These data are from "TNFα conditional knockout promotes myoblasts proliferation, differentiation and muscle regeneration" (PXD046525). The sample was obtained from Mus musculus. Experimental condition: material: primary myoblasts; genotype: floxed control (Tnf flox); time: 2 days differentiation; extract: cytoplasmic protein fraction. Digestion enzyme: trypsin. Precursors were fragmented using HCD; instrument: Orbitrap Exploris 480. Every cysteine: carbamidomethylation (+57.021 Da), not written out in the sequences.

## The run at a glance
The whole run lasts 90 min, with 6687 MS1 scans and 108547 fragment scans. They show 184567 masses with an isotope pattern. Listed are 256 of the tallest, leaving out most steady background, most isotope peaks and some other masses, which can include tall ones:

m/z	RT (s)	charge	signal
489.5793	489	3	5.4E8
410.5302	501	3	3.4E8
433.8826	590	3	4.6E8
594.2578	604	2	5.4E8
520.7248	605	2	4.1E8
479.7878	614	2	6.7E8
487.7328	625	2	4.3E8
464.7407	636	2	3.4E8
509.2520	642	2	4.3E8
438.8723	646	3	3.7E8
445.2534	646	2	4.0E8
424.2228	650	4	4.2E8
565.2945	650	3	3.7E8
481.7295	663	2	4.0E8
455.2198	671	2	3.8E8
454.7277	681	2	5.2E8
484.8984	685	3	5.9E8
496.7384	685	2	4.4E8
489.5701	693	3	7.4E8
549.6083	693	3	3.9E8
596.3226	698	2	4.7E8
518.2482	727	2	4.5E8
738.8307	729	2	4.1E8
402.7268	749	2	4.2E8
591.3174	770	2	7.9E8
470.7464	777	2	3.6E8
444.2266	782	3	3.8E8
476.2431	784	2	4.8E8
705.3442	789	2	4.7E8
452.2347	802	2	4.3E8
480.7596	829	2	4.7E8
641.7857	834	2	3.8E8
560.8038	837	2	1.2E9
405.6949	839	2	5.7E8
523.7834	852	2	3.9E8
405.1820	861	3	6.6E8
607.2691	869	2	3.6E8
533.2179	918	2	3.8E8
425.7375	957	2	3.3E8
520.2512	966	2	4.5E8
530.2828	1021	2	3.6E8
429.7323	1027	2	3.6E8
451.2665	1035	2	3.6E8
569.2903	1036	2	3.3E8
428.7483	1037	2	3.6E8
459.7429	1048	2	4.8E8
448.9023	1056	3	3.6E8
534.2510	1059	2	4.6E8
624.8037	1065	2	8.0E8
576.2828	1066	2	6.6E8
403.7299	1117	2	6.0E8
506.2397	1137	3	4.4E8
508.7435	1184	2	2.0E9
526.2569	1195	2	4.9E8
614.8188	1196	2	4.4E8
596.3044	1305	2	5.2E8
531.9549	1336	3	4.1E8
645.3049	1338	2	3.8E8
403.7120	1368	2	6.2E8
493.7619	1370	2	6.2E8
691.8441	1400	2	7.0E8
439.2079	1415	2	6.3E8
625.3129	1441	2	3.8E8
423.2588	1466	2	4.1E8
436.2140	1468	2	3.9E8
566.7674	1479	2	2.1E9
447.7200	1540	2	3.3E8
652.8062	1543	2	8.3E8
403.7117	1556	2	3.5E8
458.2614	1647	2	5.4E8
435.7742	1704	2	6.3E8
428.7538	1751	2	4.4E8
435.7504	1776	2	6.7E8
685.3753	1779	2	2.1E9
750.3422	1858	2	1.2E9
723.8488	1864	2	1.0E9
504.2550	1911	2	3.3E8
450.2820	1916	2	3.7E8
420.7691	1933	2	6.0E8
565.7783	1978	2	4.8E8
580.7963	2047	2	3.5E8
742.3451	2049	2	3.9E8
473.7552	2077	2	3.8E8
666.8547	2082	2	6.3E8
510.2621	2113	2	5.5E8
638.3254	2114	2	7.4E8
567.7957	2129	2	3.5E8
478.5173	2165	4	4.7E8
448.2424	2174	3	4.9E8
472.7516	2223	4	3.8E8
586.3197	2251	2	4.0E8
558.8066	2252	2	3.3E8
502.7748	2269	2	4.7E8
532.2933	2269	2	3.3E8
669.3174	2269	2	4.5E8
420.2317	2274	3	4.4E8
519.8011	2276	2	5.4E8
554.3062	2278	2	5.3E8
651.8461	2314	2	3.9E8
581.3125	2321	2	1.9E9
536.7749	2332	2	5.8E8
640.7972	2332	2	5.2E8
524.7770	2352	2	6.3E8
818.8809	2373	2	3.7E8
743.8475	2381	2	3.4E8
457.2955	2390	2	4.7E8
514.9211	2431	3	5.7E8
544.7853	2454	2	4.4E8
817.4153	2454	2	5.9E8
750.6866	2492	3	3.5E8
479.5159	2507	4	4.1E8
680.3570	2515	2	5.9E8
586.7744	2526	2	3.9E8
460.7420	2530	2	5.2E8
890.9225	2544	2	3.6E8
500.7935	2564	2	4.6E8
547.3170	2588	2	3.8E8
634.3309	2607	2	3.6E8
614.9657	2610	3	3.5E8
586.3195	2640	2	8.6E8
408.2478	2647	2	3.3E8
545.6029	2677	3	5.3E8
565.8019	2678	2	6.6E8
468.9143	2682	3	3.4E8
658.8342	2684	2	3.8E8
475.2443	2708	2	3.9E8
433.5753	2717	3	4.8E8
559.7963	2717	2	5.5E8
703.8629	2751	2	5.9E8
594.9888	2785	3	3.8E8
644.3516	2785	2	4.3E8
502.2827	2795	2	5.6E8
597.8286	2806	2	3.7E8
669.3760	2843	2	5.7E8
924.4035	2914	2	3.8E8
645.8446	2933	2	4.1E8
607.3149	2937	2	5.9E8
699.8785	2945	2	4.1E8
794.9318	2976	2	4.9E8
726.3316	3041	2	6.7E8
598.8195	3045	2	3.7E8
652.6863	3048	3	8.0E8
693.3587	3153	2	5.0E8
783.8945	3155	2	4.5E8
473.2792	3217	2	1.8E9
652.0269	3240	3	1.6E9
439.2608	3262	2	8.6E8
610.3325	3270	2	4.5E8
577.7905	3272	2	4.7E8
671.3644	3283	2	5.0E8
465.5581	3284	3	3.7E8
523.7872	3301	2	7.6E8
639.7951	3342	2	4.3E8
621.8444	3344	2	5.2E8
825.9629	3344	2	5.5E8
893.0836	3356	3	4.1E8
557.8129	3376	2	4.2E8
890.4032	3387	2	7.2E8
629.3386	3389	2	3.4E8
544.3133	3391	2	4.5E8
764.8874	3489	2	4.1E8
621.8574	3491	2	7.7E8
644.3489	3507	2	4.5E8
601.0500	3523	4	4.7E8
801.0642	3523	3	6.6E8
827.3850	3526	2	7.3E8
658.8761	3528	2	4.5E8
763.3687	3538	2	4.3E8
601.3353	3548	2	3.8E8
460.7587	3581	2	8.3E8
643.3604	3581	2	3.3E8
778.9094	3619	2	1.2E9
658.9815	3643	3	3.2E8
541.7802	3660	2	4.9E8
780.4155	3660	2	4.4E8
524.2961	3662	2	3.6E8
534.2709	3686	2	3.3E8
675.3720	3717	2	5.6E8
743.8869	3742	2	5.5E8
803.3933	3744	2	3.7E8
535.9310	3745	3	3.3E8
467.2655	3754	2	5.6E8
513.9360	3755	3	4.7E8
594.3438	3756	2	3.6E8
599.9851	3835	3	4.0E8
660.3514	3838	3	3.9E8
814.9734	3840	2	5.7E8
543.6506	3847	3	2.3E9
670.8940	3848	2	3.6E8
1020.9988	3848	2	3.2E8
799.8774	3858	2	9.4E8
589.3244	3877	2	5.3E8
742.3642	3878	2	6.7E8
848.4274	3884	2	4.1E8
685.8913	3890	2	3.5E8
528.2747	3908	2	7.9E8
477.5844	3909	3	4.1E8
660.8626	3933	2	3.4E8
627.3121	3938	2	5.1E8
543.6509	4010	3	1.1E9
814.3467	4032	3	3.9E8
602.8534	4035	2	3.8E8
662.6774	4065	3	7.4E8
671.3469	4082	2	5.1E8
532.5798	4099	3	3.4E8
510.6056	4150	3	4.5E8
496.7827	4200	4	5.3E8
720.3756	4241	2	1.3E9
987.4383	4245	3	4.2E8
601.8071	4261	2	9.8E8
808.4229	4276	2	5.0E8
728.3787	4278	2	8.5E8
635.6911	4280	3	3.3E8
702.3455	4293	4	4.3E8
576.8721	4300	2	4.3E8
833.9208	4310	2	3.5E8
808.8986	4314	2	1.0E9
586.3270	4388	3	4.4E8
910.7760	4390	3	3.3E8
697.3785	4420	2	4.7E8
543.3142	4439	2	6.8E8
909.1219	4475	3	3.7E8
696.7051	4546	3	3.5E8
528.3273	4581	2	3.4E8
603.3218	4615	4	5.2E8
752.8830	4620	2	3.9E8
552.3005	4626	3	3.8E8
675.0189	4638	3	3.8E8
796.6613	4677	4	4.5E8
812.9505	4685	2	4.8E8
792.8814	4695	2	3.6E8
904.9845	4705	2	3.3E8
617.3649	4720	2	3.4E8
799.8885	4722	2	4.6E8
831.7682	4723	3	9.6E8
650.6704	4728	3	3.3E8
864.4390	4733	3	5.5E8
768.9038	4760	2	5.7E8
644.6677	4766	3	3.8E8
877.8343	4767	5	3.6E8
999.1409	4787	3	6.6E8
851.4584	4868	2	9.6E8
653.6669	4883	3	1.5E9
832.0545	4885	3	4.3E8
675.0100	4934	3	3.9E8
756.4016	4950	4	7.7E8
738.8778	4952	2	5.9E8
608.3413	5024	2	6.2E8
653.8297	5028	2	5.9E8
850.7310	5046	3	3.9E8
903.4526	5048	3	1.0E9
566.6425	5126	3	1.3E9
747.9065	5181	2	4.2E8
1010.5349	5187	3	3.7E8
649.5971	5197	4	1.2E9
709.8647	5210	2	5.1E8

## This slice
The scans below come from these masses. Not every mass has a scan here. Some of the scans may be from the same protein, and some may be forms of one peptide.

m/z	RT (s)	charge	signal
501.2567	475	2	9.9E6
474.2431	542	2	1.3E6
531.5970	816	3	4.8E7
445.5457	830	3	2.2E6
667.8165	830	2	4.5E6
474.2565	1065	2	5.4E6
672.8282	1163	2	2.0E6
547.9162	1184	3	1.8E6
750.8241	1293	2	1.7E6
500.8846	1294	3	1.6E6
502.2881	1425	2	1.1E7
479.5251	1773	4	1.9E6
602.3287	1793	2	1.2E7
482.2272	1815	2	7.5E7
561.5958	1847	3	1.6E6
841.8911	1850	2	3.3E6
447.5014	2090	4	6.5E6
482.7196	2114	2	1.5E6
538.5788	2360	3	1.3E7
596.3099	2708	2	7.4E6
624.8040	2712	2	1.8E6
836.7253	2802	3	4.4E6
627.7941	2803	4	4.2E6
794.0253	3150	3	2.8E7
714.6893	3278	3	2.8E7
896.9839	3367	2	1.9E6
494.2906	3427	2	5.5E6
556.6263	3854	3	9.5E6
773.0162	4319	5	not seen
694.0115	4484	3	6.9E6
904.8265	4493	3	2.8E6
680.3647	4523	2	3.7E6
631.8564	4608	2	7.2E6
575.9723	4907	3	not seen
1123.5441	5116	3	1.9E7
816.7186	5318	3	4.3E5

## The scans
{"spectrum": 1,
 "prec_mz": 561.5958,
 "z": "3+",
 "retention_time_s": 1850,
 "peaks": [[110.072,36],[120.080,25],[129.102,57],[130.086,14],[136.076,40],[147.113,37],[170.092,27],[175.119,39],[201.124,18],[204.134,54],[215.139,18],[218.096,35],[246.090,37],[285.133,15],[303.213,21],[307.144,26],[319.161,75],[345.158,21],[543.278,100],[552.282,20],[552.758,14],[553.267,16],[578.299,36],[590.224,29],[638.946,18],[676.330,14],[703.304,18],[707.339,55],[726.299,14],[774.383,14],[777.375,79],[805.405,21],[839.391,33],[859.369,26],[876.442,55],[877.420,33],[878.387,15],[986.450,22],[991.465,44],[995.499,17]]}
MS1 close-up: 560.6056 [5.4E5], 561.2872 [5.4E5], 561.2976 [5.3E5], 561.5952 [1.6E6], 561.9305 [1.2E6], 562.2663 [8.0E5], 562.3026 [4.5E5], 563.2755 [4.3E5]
Peaks accounted for: 147.113: y1, 307.144: y2, 578.299: y5, 707.339: y6, 590.224: b5, 703.304: b6, 129.102: y1-H2O, 130.086: y1-NH3, 859.369: b8-H2O
Putative peptide: KGDCEISSVEGTLCK
Reliability: 0.90

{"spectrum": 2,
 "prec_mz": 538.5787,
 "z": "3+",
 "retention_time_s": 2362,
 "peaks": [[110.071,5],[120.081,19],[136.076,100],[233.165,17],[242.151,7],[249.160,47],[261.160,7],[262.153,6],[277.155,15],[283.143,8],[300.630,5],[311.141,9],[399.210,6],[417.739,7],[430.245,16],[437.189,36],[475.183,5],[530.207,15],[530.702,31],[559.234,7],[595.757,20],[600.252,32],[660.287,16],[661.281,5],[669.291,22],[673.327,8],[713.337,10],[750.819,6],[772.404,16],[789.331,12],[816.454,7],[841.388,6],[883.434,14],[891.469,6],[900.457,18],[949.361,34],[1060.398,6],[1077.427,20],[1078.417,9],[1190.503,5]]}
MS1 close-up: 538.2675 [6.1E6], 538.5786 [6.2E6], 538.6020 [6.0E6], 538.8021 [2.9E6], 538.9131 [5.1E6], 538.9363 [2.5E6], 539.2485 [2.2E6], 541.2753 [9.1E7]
Peaks accounted for: 262.153: y2, 399.210: y3, 559.234: y4, 660.287: y5, 789.331: y6, 949.361: y7, 475.183: y7++, 1077.427: y8, 1190.503: y9, 595.757: y9++, 669.291: y10++, 750.819: y11++, 277.155: b2, 1060.398: y8-NH3, 530.207: y8-H2O++, 530.702: y8-NH3++, 249.160: a2, 233.165: internal FL-CO, 242.151: internal LQ, 261.160: internal FL, 283.143: internal YF-CO, 311.141: internal YF, 110.071: imm H, 120.081: imm F, 136.076: imm Y
Putative peptide: LYFLQCETCHSR
Reliability: 0.99
Likely also present: HGNQYIQVNEPWK (3+), giving 430.245: y3, 437.189: b4, 600.252: b5, 673.327: y5, 713.337: b6, 772.404: y6, 900.457: y7

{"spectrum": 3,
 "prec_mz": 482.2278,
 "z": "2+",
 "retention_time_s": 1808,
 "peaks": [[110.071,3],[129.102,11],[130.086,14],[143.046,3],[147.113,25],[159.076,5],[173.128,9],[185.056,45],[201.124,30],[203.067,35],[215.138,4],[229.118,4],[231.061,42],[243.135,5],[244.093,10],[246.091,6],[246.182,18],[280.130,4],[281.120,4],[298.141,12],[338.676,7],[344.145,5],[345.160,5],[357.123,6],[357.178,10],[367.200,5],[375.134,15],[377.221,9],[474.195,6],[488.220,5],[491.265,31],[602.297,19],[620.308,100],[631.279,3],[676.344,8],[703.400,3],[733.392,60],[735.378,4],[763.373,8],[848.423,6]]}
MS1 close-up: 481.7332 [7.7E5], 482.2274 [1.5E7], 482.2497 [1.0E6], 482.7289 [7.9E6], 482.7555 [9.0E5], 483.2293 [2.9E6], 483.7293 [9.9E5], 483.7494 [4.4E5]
Peaks accounted for: 147.113: y1, 246.182: y2, 377.221: y3, 491.265: y4, 620.308: y5, 733.392: y6, 367.200: y6++, 848.423: y7, 231.061: b2, 344.145: b3, 129.102: y1-H2O, 130.086: y1-NH3, 602.297: y5-H2O, 203.067: a2, 201.124: internal DI-CO, 215.138: internal IE-CO, 229.118: internal DI, 243.135: internal IE, 244.093: internal EN, 246.091: internal NM, 345.160: internal NMV, 357.123: internal ENM-H2O, 357.178: internal IEN, 375.134: internal ENM, 488.220: internal IENM
Putative peptide: DDIENMVK
Reliability: 0.99

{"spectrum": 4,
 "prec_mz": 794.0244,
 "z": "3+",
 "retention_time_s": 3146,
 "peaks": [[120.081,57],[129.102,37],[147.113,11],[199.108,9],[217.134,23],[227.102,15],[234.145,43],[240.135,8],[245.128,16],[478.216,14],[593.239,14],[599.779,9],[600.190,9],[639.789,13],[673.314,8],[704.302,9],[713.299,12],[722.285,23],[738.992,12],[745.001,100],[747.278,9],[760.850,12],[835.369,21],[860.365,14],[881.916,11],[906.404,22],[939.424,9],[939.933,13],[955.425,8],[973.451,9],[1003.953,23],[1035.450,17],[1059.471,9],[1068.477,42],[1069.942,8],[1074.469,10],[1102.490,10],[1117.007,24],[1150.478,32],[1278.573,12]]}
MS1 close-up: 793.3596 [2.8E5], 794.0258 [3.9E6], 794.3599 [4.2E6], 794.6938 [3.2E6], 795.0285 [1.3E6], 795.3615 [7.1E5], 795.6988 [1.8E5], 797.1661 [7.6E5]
Peaks accounted for: 147.113: y1, 234.145: y2, 478.216: y4, 593.239: y5, 722.285: y6, 835.369: y7, 906.404: y8, 1035.450: y9, 1150.478: y10, 1278.573: y11, 639.789: y11++, 704.302: y12++, 760.850: y13++, 881.916: y15++, 939.424: y16++, 1003.953: y17++, 1068.477: y18++, 1117.007: y19++, 745.001: y19+++, 245.128: b2, 747.278: b6, 860.365: b7, 973.451: b8, 1102.490: b9, 673.314: b11++, 129.102: y1-H2O, 1059.471: y18-H2O++, 217.134: a2, 199.108: internal PE-CO, 227.102: internal PE, 713.299: internal PEEDEI, 120.081: imm F, 939.933: y16++ 13C
Putative peptide: FPEEDEILEKDEALEDEDSK
Reliability: 0.99

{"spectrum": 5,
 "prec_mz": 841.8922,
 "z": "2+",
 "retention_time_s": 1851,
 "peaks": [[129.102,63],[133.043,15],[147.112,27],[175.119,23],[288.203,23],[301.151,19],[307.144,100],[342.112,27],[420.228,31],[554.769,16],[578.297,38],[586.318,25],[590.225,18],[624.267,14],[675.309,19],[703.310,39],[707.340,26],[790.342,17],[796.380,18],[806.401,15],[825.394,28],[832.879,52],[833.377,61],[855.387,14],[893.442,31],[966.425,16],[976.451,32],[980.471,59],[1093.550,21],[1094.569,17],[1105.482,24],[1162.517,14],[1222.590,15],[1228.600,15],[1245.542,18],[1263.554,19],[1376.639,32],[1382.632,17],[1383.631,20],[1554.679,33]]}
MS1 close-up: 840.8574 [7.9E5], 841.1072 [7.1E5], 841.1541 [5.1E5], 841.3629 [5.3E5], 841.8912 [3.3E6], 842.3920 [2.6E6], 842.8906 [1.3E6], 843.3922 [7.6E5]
Same neutral mass as scan 1, in a different charge state and at about the same time. The peaks in common include scan 1's b5, b6, y1, y2, y5 and y6.
Peaks accounted for: 147.112: y1, 307.144: y2, 420.228: y3, 578.297: y5, 707.340: y6, 806.401: y7, 893.442: y8, 980.471: y9, 1093.550: y10, 1222.590: y11, 1382.632: y12, 1554.679: y14, 301.151: b3, 590.225: b5, 703.310: b6, 790.342: b7, 976.451: b9, 1105.482: b10, 1263.554: b12, 1376.639: b13, 129.102: y1-H2O, 1245.542: b12-H2O, 675.309: a6, 832.879: precursor-H2O++, 833.377: precursor-NH3++, 133.043: imm C(cam), 1383.631: y12 13C
Putative peptide: KGDCEISSVEGTLCK
Reliability: 0.99

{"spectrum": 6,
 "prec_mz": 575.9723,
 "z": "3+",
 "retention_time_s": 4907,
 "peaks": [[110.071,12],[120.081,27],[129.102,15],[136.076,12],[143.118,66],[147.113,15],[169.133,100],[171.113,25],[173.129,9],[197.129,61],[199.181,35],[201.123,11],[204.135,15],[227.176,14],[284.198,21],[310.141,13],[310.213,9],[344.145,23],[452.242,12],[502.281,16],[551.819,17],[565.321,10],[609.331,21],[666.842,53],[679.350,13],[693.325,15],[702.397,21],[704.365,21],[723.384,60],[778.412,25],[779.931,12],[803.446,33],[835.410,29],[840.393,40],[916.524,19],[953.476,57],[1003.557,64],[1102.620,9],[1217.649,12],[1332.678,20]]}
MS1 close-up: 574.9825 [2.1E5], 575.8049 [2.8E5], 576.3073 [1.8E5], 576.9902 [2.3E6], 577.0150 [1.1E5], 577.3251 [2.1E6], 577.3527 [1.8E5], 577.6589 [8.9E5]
Peaks accounted for: nothing assigned
Putative peptide: unassigned

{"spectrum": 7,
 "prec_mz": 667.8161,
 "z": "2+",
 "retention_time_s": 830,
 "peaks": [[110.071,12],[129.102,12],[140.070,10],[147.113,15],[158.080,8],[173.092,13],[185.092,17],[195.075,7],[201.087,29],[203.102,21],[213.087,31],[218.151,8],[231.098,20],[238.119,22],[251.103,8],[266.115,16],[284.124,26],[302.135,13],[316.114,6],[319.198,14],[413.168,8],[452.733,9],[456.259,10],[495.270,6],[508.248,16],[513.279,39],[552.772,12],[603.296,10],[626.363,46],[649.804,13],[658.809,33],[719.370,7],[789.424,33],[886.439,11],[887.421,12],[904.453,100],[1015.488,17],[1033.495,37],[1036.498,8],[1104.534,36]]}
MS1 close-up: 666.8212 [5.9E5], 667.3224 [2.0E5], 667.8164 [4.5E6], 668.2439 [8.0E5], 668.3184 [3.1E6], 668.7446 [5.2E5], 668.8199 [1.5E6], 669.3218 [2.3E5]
Peaks accounted for: 147.113: y1, 218.151: y2, 319.198: y3, 456.259: y4, 513.279: y5, 626.363: y6, 789.424: y7, 904.453: y8, 452.733: y8++, 1033.495: y9, 1104.534: y10, 552.772: y10++, 603.296: y11++, 231.098: b2, 302.135: b3, 129.102: y1-H2O, 495.270: y5-H2O, 886.439: y8-H2O, 887.421: y8-NH3, 1015.488: y9-H2O, 508.248: y9-H2O++, 213.087: b2-H2O, 284.124: b3-H2O, 413.168: b4-H2O, 203.102: a2, 658.809: precursor-H2O++, 173.092: internal TA, 201.087: internal AE, 316.114: internal AEN(+0.98), 110.071: imm H
Putative peptide: ETAEN(+0.98)YLGHTAK
Reliability: 0.99

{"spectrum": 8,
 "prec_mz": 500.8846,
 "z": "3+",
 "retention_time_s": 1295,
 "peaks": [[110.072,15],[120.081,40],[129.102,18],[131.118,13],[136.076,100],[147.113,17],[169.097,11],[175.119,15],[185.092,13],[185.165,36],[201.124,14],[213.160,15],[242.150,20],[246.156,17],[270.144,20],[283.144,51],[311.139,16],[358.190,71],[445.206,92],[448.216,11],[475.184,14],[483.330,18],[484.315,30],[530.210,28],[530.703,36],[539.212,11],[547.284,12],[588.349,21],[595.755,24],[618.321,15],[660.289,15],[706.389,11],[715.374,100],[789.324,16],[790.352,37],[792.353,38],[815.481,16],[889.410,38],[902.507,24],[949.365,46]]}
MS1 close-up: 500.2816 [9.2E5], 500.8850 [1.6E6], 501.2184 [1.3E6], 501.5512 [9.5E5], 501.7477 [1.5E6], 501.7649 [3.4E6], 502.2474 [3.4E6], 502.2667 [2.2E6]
Compared with scan 2, this peptide measures about 113.08 Da lighter. Shared peaks include that scan's y5, y6, y7, y7++ and y9++.
Peaks accounted for: 175.119: y1, 660.289: y5, 789.324: y6, 949.365: y7, 475.184: y7++, 539.212: y8++, 595.755: y9++, 311.139: b2, 530.210: y8-H2O++, 530.703: y8-NH3++, 283.144: a2, 110.072: imm H, 120.081: imm F, 136.076: imm Y
Putative peptide: YFLQCETCHSR
Reliability: 0.99

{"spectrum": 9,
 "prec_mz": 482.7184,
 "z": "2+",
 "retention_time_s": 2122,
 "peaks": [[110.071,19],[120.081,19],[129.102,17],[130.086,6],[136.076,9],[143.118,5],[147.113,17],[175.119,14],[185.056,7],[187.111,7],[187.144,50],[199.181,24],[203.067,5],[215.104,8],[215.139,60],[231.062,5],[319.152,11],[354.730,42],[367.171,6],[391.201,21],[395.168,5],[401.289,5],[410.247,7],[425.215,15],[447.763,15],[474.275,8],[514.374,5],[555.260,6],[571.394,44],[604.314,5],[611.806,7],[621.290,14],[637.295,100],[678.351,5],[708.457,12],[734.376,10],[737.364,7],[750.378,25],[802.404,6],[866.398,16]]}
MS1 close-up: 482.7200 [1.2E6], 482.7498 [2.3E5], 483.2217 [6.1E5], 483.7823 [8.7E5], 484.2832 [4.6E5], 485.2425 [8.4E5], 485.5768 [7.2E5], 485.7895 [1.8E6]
Against scan 3, the neutral mass is about 0.98 Da heavier. Recurring here: scan 3's b2 and y1. Moved by the same mass: that scan's y5 to 621.290, y6 to 734.376.
Peaks accounted for: 147.113: y1, 621.290: y5, 734.376: y6, 231.062: b2, 129.102: y1-H2O, 130.086: y1-NH3, 203.067: a2
Putative peptide: DDIEN(+0.98)MVK
Reliability: 0.65

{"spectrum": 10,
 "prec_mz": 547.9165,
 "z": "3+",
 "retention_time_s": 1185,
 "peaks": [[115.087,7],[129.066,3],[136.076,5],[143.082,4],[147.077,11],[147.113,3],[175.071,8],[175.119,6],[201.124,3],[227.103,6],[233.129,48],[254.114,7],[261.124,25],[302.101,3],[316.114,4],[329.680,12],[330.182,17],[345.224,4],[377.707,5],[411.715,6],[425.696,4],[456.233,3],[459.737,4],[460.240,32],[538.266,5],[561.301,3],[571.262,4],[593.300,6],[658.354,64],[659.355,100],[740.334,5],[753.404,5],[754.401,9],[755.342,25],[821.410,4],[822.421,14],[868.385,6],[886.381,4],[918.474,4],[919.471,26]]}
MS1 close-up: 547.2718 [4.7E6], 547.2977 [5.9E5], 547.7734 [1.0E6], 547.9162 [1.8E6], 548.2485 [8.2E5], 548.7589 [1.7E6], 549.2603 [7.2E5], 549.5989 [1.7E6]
Peaks accounted for: 175.119: y1, 456.233: y4, 755.342: y7, 886.381: y8, 143.082: b2, 571.262: b6, 868.385: y8-H2O, 115.087: a2
Putative peptide: AADEALNAMPSN(+0.98)GSHR
Reliability: 0.70

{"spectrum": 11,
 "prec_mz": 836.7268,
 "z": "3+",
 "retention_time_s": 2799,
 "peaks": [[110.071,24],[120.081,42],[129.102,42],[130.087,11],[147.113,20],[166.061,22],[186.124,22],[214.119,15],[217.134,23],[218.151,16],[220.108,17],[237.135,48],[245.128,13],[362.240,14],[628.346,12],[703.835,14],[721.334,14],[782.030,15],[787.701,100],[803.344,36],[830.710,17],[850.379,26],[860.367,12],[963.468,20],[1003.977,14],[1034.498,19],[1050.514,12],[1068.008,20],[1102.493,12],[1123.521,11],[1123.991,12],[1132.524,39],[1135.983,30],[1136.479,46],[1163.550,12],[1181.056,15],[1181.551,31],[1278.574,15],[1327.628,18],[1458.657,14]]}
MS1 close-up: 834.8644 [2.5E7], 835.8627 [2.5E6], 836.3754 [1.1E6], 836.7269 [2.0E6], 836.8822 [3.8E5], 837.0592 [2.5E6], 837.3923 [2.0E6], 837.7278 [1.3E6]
Against scan 4, the neutral mass is about 128.11 Da heavier. The peaks in common include that scan's b2, b7, b9 and y1. Shifted by that mass: scan 4's y5 to 721.334 (y6 here), y6 to 850.379 (y7 here), y7 to 963.468 (y8 here), y8 to 1034.498 (y9 here), y9 to 1163.550 (y10 here).
Peaks accounted for: 147.113: y1, 362.240: y3, 721.334: y6, 850.379: y7, 963.468: y8, 1034.498: y9, 1163.550: y10, 1278.574: y11, 703.835: y12++, 1068.008: y18++, 1132.524: y19++, 1181.056: y20++, 787.701: y20+++, 245.128: b2, 860.367: b7, 1102.493: b9, 129.102: y1-H2O, 130.087: y1-NH3, 1123.521: y19-H2O++, 1123.991: y19-NH3++, 1327.628: b11-H2O, 217.134: a2, 830.710: precursor-H2O+++, 120.081: imm F, 1181.551: y20++ 13C
Putative peptide: FPEEDEILEKDEALEDEDSKK
Reliability: 0.99

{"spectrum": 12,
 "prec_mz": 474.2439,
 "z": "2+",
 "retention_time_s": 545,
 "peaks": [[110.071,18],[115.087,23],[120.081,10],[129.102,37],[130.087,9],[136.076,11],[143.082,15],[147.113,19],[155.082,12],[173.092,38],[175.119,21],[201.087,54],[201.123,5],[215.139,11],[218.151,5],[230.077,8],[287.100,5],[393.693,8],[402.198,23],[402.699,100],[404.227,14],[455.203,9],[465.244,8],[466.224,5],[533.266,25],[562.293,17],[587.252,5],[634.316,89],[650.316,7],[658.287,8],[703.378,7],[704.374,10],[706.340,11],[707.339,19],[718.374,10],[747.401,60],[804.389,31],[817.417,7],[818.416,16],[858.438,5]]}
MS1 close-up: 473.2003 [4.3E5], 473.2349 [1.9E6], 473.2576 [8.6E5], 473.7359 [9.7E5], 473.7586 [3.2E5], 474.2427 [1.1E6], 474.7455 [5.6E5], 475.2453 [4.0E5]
Peaks accounted for: 175.119: y1, 404.227: y3, 533.266: y4, 634.316: y5, 747.401: y6, 201.087: b2, 858.438: y7-H2O, 173.092: a2
Putative peptide: AEITETQR
Reliability: 0.99

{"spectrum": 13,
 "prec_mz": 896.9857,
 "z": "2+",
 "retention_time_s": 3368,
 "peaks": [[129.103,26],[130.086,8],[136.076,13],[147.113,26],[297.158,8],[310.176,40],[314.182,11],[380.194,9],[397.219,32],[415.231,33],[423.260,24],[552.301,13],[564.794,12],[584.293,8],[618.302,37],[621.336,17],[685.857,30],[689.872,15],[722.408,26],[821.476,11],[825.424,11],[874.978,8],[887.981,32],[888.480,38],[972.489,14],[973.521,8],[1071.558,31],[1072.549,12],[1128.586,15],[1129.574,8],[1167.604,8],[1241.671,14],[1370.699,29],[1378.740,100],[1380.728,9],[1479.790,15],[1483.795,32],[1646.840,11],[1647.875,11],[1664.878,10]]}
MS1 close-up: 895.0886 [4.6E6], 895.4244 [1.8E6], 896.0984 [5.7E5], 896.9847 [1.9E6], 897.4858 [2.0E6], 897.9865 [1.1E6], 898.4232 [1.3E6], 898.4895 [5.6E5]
Peaks accounted for: 147.113: y1, 310.176: y2, 423.260: y3, 552.301: y4, 722.408: y6, 821.476: y7, 1378.740: y13, 689.872: y13++, 1479.790: y14, 1664.878: y16, 314.182: b3, 415.231: b4, 825.424: b9, 972.489: b10, 1071.558: b11, 1128.586: b12, 564.794: b12++, 1241.671: b13, 621.336: b13++, 1370.699: b14, 685.857: b14++, 1483.795: b15, 1646.840: b16, 129.103: y1-H2O, 130.086: y1-NH3, 297.158: b3-NH3, 397.219: b4-H2O, 887.981: precursor-H2O++, 888.480: precursor-NH3++, 136.076: imm Y
Putative peptide: KGQTPGGAQFVGLELYK
Reliability: 0.99

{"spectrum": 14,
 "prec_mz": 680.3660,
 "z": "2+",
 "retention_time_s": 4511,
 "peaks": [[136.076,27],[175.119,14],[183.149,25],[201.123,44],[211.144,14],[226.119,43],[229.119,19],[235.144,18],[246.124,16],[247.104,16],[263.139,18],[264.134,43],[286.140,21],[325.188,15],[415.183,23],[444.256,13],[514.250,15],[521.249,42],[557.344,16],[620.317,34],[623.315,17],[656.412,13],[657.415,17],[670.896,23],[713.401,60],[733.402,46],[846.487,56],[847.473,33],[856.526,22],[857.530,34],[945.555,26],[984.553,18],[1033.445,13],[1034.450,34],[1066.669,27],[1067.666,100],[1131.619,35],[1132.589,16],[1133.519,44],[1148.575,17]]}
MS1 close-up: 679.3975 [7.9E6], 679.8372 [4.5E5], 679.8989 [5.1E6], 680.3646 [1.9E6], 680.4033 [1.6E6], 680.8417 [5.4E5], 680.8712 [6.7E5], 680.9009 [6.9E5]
Peaks accounted for: 175.119: y1, 521.249: y5, 620.317: y6, 733.402: y7, 846.487: y8, 945.555: y9, 1131.619: y11, 229.119: b2, 286.140: b3, 415.183: b4, 514.250: b5, 201.123: a2
Putative peptide: DIGEVILVGGMTR
Reliability: 0.90

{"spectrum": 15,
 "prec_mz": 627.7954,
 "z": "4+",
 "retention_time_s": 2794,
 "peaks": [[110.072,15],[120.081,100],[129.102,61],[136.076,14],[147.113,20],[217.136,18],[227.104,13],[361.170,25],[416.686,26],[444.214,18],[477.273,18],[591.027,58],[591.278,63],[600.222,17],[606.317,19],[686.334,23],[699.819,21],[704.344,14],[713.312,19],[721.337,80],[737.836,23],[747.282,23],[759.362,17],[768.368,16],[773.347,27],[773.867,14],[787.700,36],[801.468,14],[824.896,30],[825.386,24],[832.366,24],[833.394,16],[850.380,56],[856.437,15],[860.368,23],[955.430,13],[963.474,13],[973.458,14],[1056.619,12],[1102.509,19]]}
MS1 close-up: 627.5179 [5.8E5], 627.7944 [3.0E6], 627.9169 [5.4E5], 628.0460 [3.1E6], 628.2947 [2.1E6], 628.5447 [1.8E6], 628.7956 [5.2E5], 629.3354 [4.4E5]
Same neutral mass as scan 11, in a different charge state and at about the same time. Shared peaks include that scan's b7, b9, y1, y6, y7, y8 and y20+++.
Peaks accounted for: 147.113: y1, 477.273: y4, 606.317: y5, 721.337: y6, 361.170: y6++, 850.380: y7, 963.474: y8, 768.368: y13++, 824.896: y14++, 787.700: y20+++, 591.027: y20++++, 747.282: b6, 860.368: b7, 973.458: b8, 1102.509: b9, 737.836: b12++, 773.347: b13++, 129.102: y1-H2O, 832.366: y7-H2O, 416.686: y7-H2O++, 759.362: y13-H2O++, 600.222: b5-H2O, 955.430: b8-H2O, 217.136: a2, 227.104: internal PE, 120.081: imm F, 591.278: y20++++ 13C
Putative peptide: FPEEDEILEKDEALEDEDSKK
Reliability: 0.99

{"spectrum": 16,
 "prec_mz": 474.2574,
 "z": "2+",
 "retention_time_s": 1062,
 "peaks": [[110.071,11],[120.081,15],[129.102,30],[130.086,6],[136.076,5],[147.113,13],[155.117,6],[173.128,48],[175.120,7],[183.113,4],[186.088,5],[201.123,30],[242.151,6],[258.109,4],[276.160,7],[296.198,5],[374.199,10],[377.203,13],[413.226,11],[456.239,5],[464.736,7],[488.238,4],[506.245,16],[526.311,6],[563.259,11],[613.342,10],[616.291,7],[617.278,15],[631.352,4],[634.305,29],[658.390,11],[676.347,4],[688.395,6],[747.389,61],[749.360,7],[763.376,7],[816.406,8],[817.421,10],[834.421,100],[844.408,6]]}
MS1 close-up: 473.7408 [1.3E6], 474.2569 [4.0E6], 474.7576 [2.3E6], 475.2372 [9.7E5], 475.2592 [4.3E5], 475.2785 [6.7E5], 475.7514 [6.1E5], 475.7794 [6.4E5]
Peaks accounted for: 147.113: y1, 377.203: y3, 506.245: y4, 634.305: y5, 747.389: y6, 374.199: y6++, 834.421: y7, 201.123: b2, 129.102: y1-H2O, 130.086: y1-NH3, 488.238: y4-H2O, 616.291: y5-H2O, 617.278: y5-NH3, 816.406: y7-H2O, 183.113: b2-H2O, 296.198: b3-H2O, 173.128: a2, 242.151: internal LQ, 258.109: internal QE
Putative peptide: LSLQETEK
Reliability: 0.99

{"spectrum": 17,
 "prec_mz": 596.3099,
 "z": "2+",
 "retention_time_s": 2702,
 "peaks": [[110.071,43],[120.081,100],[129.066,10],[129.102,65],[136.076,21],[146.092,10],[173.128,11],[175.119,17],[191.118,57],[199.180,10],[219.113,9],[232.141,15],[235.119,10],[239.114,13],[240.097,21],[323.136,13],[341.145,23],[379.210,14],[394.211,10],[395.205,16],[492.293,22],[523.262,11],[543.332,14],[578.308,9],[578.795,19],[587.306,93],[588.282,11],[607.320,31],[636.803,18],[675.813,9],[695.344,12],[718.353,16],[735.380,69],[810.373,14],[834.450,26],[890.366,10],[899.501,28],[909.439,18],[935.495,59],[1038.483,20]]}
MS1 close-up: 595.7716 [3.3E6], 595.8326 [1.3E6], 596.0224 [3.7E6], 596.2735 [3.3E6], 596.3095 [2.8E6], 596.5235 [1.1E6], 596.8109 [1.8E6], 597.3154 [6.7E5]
Peaks accounted for: 175.119: y1, 232.141: y2, 379.210: y3, 492.293: y4, 607.320: y5, 735.380: y6, 834.450: y7, 935.495: y8, 718.353: y6-NH3, 239.114: b2-H2O, 240.097: b2-NH3, 341.145: b3-NH3, 587.306: precursor-H2O++, 120.081: imm F
Putative peptide: QQTVQDLFGR
Reliability: 0.99

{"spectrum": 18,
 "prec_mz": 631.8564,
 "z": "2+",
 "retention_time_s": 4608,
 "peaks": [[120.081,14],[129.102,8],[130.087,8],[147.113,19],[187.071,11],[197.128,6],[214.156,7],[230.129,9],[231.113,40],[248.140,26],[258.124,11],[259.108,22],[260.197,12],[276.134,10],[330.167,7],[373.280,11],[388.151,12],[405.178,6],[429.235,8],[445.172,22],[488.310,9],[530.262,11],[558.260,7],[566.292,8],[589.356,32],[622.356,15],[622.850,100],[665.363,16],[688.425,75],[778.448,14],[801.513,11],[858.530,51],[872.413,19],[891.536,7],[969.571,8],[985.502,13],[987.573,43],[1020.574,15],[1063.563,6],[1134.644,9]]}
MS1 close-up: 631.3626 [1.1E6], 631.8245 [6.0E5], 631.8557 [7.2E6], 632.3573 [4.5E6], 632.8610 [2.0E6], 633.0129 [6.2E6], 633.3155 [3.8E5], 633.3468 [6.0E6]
Peaks accounted for: 147.113: y1, 260.197: y2, 373.280: y3, 488.310: y4, 589.356: y5, 688.425: y6, 801.513: y7, 858.530: y8, 987.573: y9, 1134.644: y10, 276.134: b2, 405.178: b3, 129.102: y1-H2O, 130.087: y1-NH3, 969.571: y9-H2O, 258.124: b2-H2O, 259.108: b2-NH3, 388.151: b3-NH3, 445.172: b4-NH3, 558.260: b5-NH3, 872.413: b8-H2O, 985.502: b9-H2O, 248.140: a2, 622.850: precursor-H2O++, 187.071: internal EG, 330.167: internal TDL, 429.235: internal IVTD, 120.081: imm F
Putative peptide: QFEGIVTDLIK
Reliability: 0.99

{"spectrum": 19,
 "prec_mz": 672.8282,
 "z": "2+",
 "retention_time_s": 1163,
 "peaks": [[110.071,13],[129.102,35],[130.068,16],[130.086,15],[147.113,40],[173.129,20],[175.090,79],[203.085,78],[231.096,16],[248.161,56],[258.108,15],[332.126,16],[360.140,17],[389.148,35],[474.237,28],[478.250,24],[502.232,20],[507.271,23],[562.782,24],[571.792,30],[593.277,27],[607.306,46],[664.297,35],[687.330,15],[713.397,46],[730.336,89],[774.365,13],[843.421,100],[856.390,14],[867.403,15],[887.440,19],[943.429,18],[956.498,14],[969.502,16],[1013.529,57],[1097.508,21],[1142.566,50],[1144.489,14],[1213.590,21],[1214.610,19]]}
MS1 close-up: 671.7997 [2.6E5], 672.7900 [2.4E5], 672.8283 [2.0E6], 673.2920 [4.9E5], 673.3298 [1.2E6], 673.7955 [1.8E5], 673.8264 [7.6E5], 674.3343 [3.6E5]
Peaks accounted for: 147.113: y1, 248.161: y2, 478.250: y4, 593.277: y5, 730.336: y6, 843.421: y7, 956.498: y8, 1013.529: y9, 507.271: y9++, 1142.566: y10, 571.792: y10++, 607.306: y11++, 203.085: b2, 332.126: b3, 389.148: b4, 502.232: b5, 867.403: b8, 129.102: y1-H2O, 130.086: y1-NH3, 562.782: y10-H2O++, 175.090: a2, 474.237: a5, 231.096: internal TE, 258.108: internal AEG, 110.071: imm H
Putative peptide: MAEGIIHDTETK
Reliability: 0.99

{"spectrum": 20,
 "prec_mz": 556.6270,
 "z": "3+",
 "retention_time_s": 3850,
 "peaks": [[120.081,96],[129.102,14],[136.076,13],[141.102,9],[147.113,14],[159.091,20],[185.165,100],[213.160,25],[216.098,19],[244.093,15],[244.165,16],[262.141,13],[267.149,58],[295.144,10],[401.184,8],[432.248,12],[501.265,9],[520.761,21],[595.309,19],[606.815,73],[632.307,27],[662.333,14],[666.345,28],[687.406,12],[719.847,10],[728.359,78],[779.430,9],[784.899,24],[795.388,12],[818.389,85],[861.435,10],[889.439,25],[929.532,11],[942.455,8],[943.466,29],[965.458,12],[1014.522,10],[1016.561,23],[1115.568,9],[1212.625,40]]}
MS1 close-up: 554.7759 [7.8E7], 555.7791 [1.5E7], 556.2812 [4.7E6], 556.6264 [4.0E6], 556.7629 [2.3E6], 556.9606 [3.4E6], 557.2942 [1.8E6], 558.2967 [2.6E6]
Peaks accounted for: nothing assigned
Putative peptide: unidentified

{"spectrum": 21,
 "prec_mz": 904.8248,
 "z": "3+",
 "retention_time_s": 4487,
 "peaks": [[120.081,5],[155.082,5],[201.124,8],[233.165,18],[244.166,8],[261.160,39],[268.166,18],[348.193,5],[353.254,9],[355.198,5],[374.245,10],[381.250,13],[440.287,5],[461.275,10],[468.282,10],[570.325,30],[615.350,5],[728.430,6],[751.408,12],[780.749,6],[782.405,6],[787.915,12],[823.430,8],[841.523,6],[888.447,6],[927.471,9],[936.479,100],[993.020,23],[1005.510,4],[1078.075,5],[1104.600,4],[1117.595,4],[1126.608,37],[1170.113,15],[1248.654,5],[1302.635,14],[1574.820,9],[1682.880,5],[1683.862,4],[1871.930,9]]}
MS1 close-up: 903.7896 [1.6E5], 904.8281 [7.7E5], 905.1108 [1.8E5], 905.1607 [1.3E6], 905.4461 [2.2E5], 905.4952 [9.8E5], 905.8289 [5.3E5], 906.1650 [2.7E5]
Peaks accounted for: 244.166: y2, 570.325: y6, 782.405: y8, 1104.600: y11, 1248.654: y13, 1574.820: y16, 787.915: y16++, 823.430: y17++, 1871.930: y19, 936.479: y19++, 993.020: y20++, 1078.075: y22++, 1126.608: y23++, 1170.113: y24++, 261.160: b2, 374.245: b3, 461.275: b4, 615.350: b6, 728.430: b7, 841.523: b8, 927.471: y19-H2O++, 1117.595: y23-H2O++, 233.165: a2, 155.082: internal PG, 201.124: internal IS, 268.166: internal PGL, 348.193: internal FIS, 355.198: internal ISPG, 381.250: internal PGLL, 120.081: imm F
Putative peptide: LFISPGLLPEAPTQSGPPKPDPAGTPK
Reliability: 0.99

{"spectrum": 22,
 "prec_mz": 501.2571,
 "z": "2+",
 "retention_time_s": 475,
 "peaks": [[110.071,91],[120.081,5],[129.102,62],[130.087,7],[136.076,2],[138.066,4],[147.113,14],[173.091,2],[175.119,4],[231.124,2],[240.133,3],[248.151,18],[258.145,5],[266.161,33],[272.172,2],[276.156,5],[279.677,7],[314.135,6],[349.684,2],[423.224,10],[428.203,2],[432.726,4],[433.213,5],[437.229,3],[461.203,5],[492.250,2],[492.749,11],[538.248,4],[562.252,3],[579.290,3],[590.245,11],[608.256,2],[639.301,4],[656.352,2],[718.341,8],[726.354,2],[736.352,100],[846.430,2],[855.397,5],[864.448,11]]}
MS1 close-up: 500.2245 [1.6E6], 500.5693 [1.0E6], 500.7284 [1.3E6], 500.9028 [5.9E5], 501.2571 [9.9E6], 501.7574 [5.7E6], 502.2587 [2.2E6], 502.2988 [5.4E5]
Peaks accounted for: 147.113: y1, 276.156: y2, 423.224: y3, 538.248: y4, 639.301: y5, 736.352: y6, 864.448: y7, 432.726: y7++, 266.161: b2, 579.290: b5, 726.354: b6, 855.397: b7, 428.203: b7++, 129.102: y1-H2O, 130.087: y1-NH3, 258.145: y2-H2O, 718.341: y6-H2O, 846.430: y7-H2O, 248.151: b2-H2O, 492.250: precursor-H2O++, 492.749: precursor-NH3++, 314.135: internal PTD, 461.203: internal PTDF, 590.245: internal PTDFE, 110.071: imm H, 120.081: imm F
Putative peptide: HKPTDFEK
Reliability: 0.99

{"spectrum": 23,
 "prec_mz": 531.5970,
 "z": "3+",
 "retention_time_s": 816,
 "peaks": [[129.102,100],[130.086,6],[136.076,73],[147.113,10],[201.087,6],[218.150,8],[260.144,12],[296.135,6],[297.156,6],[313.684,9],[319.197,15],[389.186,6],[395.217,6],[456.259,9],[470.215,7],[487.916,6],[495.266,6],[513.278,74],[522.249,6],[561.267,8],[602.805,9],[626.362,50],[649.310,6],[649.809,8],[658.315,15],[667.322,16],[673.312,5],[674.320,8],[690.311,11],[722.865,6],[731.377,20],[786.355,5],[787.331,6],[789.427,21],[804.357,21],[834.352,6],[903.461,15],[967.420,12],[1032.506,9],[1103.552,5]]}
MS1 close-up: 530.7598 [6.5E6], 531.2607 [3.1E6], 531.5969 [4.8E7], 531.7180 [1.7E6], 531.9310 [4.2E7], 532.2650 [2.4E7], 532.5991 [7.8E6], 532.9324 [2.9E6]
Relative to scan 7, this peptide measures about 258.15 Da heavier. Recurring here: that scan's y1, y2, y3, y4, y5, y6 and y7.
Peaks accounted for: 147.113: y1, 218.150: y2, 319.197: y3, 456.259: y4, 513.278: y5, 626.362: y6, 313.684: y6++, 789.427: y7, 395.217: y7++, 903.461: y8, 1032.506: y9, 1103.552: y10, 602.805: y11++, 667.322: y12++, 731.377: y13++, 487.916: y13+++, 260.144: b2, 389.186: b3, 561.267: b5, 690.311: b6, 804.357: b7, 967.420: b8, 129.102: y1-H2O, 130.086: y1-NH3, 495.266: y5-H2O, 658.315: y12-H2O++, 722.865: y13-NH3++, 786.355: b7-H2O, 787.331: b7-NH3, 201.087: internal AE, 296.135: internal GHT, 136.076: imm Y
Putative peptide: MKETAENYLGHTAK
Reliability: 0.99

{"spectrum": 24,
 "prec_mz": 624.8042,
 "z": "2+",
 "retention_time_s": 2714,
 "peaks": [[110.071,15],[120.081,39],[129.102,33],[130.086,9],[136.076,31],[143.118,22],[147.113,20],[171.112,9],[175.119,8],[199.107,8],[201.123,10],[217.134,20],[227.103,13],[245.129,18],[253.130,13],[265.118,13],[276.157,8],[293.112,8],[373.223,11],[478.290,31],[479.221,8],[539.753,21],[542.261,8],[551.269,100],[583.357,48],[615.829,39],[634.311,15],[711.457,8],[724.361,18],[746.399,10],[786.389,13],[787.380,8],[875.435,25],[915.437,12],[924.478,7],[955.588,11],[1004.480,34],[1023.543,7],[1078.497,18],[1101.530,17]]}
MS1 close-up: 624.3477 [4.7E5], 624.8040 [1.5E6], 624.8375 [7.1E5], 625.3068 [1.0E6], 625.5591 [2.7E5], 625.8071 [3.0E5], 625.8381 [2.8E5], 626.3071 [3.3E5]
Relative to scan 4, this peptide measures about 1131.46 Da lighter. Recurring here: scan 4's b2 and y1. Shifted by that mass, divided by the ion's charge: scan 4's y19++ to 551.269 (y9++ here).
Peaks accounted for: 147.113: y1, 276.157: y2, 746.399: y6, 875.435: y7, 1004.480: y8, 1101.530: y9, 551.269: y9++, 245.129: b2, 129.102: y1-H2O, 130.086: y1-NH3, 542.261: y9-H2O++, 217.134: a2, 120.081: imm F
Putative peptide: FPEEDEILEK
Reliability: 0.99

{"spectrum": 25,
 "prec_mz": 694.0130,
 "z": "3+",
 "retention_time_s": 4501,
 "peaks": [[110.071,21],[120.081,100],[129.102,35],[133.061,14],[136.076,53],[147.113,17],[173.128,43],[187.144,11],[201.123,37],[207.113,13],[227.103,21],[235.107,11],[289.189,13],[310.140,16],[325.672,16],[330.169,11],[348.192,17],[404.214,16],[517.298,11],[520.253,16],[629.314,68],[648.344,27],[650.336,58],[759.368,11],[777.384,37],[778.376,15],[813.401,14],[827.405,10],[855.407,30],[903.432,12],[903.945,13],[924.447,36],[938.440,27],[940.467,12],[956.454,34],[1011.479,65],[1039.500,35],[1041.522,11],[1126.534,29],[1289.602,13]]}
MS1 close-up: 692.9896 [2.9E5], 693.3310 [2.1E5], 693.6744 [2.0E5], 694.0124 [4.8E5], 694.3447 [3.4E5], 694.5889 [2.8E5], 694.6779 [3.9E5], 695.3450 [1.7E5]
Peaks accounted for: 147.113: y1, 289.189: y3, 404.214: y4, 517.298: y5, 648.344: y6, 777.384: y7, 924.447: y8, 1011.479: y9, 629.314: b5, 855.407: b7, 956.454: b8, 129.102: y1-H2O, 201.123: y2-NH3, 759.368: y7-H2O, 903.432: y16-NH3++, 938.440: b8-H2O, 207.113: internal SF-CO, 227.103: internal PE, 235.107: internal SF, 348.192: internal ISF, 120.081: imm F
Putative peptide: KEEEIPETISFEMLDAAK
Reliability: 0.99

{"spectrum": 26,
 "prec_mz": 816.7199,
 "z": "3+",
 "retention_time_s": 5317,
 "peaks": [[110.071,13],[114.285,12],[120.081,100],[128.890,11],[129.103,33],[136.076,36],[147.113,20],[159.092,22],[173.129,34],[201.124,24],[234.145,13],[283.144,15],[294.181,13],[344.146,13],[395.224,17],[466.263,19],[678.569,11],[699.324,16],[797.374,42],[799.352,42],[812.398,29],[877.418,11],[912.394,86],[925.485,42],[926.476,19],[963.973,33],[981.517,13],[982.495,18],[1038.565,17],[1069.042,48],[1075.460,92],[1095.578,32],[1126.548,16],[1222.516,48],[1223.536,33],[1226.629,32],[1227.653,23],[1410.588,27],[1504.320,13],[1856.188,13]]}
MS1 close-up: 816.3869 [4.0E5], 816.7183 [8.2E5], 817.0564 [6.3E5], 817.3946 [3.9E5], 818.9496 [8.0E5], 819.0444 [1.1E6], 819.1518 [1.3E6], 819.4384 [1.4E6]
Peaks accounted for: 147.113: y1, 294.181: y2, 395.224: y3, 466.263: y4, 797.374: y7, 912.394: y8, 1075.460: y9, 1222.516: y10, 1410.588: y12, 699.324: b6, 812.398: b7, 925.485: b8, 1038.565: b9, 1095.578: b10, 1226.629: b11, 129.103: y1-H2O, 344.146: internal DDL, 120.081: imm F, 136.076: imm Y, 159.092: imm W
Putative peptide: WKGPDDLLLGMFYDTDDATFK
Reliability: 0.99

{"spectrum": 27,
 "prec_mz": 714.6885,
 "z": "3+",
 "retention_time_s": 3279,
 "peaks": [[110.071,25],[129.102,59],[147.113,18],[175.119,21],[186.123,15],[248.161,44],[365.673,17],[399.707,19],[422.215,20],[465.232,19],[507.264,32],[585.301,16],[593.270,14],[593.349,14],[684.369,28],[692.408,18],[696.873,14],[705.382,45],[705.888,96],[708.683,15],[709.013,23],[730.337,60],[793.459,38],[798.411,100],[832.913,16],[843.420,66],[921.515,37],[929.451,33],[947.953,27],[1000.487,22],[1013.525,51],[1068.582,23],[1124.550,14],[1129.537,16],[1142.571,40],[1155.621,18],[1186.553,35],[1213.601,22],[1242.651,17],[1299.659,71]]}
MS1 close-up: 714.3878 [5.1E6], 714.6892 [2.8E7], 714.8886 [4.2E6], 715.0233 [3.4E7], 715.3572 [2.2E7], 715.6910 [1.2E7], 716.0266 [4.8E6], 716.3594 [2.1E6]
Relative to scan 19, the neutral mass is about 797.40 Da heavier. The peaks in common include scan 19's y1, y2, y6, y7, y9, y9++ and y10. Shifted by that mass: scan 19's b2 to 1000.487 (b9 here), b3 to 1129.537 (b10 here), b4 to 1186.553 (b11 here).
Peaks accounted for: 147.113: y1, 248.161: y2, 730.337: y6, 365.673: y6++, 843.420: y7, 422.215: y7++, 1013.525: y9, 507.264: y9++, 1142.571: y10, 1213.601: y11, 585.301: b5, 684.369: b6, 798.411: b7, 399.707: b7++, 929.451: b8, 465.232: b8++, 1000.487: b9, 1129.537: b10, 1186.553: b11, 832.913: b15++, 947.953: b17++, 129.102: y1-H2O, 1124.550: y10-H2O, 708.683: precursor-H2O+++, 709.013: precursor-NH3+++, 110.071: imm H
Putative peptide: ERVEAVNMAEGIIHDTETK
Reliability: 0.99
Likely also present: KGSSFQTVSALFR (2+), giving 175.119: y1, 186.123: b2, 692.408: y6, 793.459: y7, 921.515: y8, 1068.582: y9, 1155.621: y10, 1242.651: y11

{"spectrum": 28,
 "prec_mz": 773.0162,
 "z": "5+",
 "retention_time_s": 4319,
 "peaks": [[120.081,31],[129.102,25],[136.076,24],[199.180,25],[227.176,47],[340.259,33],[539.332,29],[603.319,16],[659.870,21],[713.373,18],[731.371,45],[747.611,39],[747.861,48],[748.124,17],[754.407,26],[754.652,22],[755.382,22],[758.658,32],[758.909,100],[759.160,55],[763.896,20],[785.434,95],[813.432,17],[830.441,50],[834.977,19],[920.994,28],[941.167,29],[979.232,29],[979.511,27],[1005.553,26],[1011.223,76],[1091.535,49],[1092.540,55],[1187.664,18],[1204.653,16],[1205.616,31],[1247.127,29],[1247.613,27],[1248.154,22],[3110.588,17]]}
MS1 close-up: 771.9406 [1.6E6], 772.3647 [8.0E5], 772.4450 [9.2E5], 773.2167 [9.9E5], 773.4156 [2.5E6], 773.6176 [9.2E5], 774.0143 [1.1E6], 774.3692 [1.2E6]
Peaks accounted for: 785.434: y14++, 834.977: y15++, 920.994: y17++, 1247.127: y24++, 941.167: y27+++, 1011.223: y29+++, 731.371: b7, 830.441: b8, 129.102: y1-H2O, 713.373: b7-H2O, 120.081: imm F
Putative peptide: APNTSLFVPLTVKPQGPSADGDVGAELTRPLDKNEVK
Reliability: 0.60

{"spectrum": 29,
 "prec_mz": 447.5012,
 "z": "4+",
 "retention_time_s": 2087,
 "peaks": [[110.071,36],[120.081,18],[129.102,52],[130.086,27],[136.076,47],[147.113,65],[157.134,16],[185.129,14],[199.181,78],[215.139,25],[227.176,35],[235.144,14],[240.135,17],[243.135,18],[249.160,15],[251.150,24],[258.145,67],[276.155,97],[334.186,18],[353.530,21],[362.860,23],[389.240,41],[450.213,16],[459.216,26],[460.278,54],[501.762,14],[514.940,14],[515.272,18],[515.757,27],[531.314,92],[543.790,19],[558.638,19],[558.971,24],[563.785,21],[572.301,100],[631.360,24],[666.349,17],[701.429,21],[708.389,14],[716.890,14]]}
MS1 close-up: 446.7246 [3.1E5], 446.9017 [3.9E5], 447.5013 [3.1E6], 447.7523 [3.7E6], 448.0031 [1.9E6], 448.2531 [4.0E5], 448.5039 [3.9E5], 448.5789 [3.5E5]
Peaks accounted for: 147.113: y1, 276.155: y2, 389.240: y3, 460.278: y4, 531.314: y5, 558.638: y15+++, 227.176: b2, 543.790: b9++, 362.860: b9+++, 572.301: b10++, 129.102: y1-H2O, 130.086: y1-NH3, 258.145: y2-H2O, 563.785: b10-NH3++, 199.181: a2, 157.134: internal LA-CO, 185.129: internal LA, 215.139: internal LE-CO, 243.135: internal LE, 251.150: internal HI, 110.071: imm H, 558.971: y15+++ 13C
Putative peptide: LLETHIHNQGLAAIEK
Reliability: 0.99

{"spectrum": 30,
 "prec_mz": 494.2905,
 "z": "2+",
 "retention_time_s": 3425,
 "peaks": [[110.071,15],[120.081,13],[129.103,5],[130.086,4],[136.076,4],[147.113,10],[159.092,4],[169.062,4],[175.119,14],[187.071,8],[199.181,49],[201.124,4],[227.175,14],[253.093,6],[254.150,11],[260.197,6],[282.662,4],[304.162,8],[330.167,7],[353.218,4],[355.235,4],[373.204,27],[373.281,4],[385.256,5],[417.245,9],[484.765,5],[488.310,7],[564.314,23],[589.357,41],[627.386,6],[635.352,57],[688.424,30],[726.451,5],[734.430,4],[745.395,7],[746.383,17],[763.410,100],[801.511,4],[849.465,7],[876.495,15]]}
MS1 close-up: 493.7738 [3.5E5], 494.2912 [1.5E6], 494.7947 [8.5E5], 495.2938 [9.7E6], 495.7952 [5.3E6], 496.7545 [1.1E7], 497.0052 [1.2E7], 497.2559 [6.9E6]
Compared with scan 18, this peptide measures about 275.13 Da lighter. Recurring here: that scan's y1, y2, y3, y4, y5, y6 and y7.
Peaks accounted for: 147.113: y1, 260.197: y2, 373.281: y3, 488.310: y4, 589.357: y5, 688.424: y6, 801.511: y7, 187.071: b2, 129.103: y1-H2O, 130.086: y1-NH3, 169.062: b2-H2O, 330.167: internal TDL
Putative peptide: EGIVTDLIK
Reliability: 0.99

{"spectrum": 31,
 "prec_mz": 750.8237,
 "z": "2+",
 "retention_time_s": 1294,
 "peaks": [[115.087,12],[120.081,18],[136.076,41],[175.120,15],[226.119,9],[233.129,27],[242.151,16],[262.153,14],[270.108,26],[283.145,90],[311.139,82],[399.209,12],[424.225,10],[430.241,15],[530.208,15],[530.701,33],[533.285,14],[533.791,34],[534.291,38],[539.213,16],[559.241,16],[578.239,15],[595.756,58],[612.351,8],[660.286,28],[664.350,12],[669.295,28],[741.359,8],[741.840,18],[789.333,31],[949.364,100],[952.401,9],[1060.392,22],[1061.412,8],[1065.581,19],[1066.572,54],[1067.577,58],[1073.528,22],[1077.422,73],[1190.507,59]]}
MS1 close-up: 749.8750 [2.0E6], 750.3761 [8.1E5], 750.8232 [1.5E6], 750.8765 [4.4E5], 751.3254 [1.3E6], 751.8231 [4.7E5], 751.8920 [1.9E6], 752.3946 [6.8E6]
Same neutral mass as scan 8, at another charge and at about the same time. Recurring here: scan 8's b2, y1, y5, y6, y7, y8++ and y9++.
Peaks accounted for: 175.120: y1, 262.153: y2, 399.209: y3, 559.241: y4, 660.286: y5, 789.333: y6, 949.364: y7, 1077.422: y8, 539.213: y8++, 1190.507: y9, 595.756: y9++, 669.295: y10++, 311.139: b2, 424.225: b3, 1060.392: y8-NH3, 530.208: y8-H2O++, 530.701: y8-NH3++, 283.145: a2, 242.151: internal LQ, 120.081: imm F, 136.076: imm Y
Putative peptide: YFLQCETCHSR
Reliability: 0.99

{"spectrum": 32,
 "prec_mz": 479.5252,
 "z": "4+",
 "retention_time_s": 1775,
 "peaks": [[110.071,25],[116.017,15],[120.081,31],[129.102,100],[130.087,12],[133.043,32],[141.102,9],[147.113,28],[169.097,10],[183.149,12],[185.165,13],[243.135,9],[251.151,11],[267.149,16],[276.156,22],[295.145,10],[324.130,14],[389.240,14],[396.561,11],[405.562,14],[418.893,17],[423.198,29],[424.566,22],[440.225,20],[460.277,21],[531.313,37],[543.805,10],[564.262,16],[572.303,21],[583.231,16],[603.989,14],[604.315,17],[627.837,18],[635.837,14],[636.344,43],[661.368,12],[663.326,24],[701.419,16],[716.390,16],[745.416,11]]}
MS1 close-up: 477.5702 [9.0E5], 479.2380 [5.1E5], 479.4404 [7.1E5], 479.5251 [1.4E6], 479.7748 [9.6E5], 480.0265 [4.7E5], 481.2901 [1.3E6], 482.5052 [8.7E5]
Relative to scan 29, the neutral mass is about 128.10 Da heavier. Recurring here: that scan's y1, y2, y3, y4 and y5. Shifted by that mass, divided by the ion's charge: scan 29's b9+++ to 405.562 (b10+++ here), b10++ to 636.344 (b11++ here).
Peaks accounted for: 147.113: y1, 276.156: y2, 389.240: y3, 460.277: y4, 531.313: y5, 701.419: y7, 716.390: y13++, 543.805: b9++, 405.562: b10+++, 636.344: b11++, 424.566: b11+++, 129.102: y1-H2O, 130.087: y1-NH3, 627.837: b11-NH3++, 110.071: imm H
Putative peptide: KLLETHIHNQGLAAIEK
Reliability: 0.99

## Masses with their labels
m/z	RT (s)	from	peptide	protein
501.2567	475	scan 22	HKPTDFEK	Fam162a
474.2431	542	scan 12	AEITETQR	Ehbp1
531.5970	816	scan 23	MKETAENYLGHTAK	Hspa9
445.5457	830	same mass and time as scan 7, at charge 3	ETAEN(+0.98)YLGHTAK	Hspa9
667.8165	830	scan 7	ETAEN(+0.98)YLGHTAK	Hspa9
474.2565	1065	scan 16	LSLQETEK	Gpr108
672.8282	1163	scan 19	MAEGIIHDTETK	Hspa9
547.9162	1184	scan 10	AADEALNAMPSN(+0.98)GSHR (uncertain)	Stim1, if the peptide is right
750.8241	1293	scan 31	YFLQCETCHSR	Eif2s2
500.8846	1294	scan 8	YFLQCETCHSR	Eif2s2
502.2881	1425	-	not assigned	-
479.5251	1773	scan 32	KLLETHIHNQGLAAIEK	Cul1
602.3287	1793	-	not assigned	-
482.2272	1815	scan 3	DDIENMVK	Hspa9
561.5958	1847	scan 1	KGDCEISSVEGTLCK	Cd302
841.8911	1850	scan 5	KGDCEISSVEGTLCK	Cd302
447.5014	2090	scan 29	LLETHIHNQGLAAIEK	Cul1
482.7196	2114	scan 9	DDIEN(+0.98)MVK (uncertain)	Hspa9, if the peptide is right
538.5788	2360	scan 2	LYFLQCETCHSR	Eif2s2
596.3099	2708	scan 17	QQTVQDLFGR	Hspa9
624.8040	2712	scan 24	FPEEDEILEK	Eif2s2
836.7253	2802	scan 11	FPEEDEILEKDEALEDEDSKK	Eif2s2
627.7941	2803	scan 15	FPEEDEILEKDEALEDEDSKK	Eif2s2
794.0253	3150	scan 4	FPEEDEILEKDEALEDEDSK	Eif2s2
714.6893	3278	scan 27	ERVEAVNMAEGIIHDTETK	Hspa9
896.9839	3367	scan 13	KGQTPGGAQFVGLELYK	Cul1
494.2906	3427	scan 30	EGIVTDLIK	Hspa9
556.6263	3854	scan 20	not assigned	-
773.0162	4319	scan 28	APNTSLFVPLTVKPQGPSADGDVGAELTRPLDKNEVK (uncertain)	Supv3l1, if the peptide is right
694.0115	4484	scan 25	KEEEIPETISFEMLDAAK	Fam162a
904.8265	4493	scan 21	LFISPGLLPEAPTQSGPPKPDPAGTPK	Gpr108
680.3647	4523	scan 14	DIGEVILVGGMTR	Hspa9
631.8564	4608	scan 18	QFEGIVTDLIK	Hspa9
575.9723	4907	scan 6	not assigned	-
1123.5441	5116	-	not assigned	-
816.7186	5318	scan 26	WKGPDDLLLGMFYDTDDATFK	Cd302

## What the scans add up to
- Scans 1, 5 and 26: 2 peptides of CD302 antigen (Cd302, Q9DCG2). These scans cover residues 81-101 and 137-151 of its 228 residues.
- Scans 2, 4, 8, 11, 15, 24 and 31: 5 peptides of Eukaryotic translation initiation factor 2 subunit 2 (Eif2s2, Q99L45). These scans cover residues 133-153 and 295-306 of its 331 residues.
- Scans 3, 7, 14, 17, 18, 19, 23, 27 and 30: 9 peptides of Stress-70 protein, mitochondrial (Hspa9, P38647). These scans cover residues 174-187, 350-360, 379-391, 396-405, 556-563 and 577-595 of its 679 residues. Scan 9 may belong here too.
- Scans 13, 29 and 32: 3 peptides of Cullin-1 (Cul1, Q9WTX6). These scans cover residues 74-90 and 338-354 of its 776 residues.
- Scans 16 and 21: 2 peptides of Protein GPR108 (Gpr108, Q91WD0). These scans cover residues 71-78 and 138-164 of its 569 residues.
- Scans 22 and 25: 2 peptides of Protein FAM162A (Fam162a, Q9D6U8). These scans cover residues 62-69 and 80-97 of its 155 residues.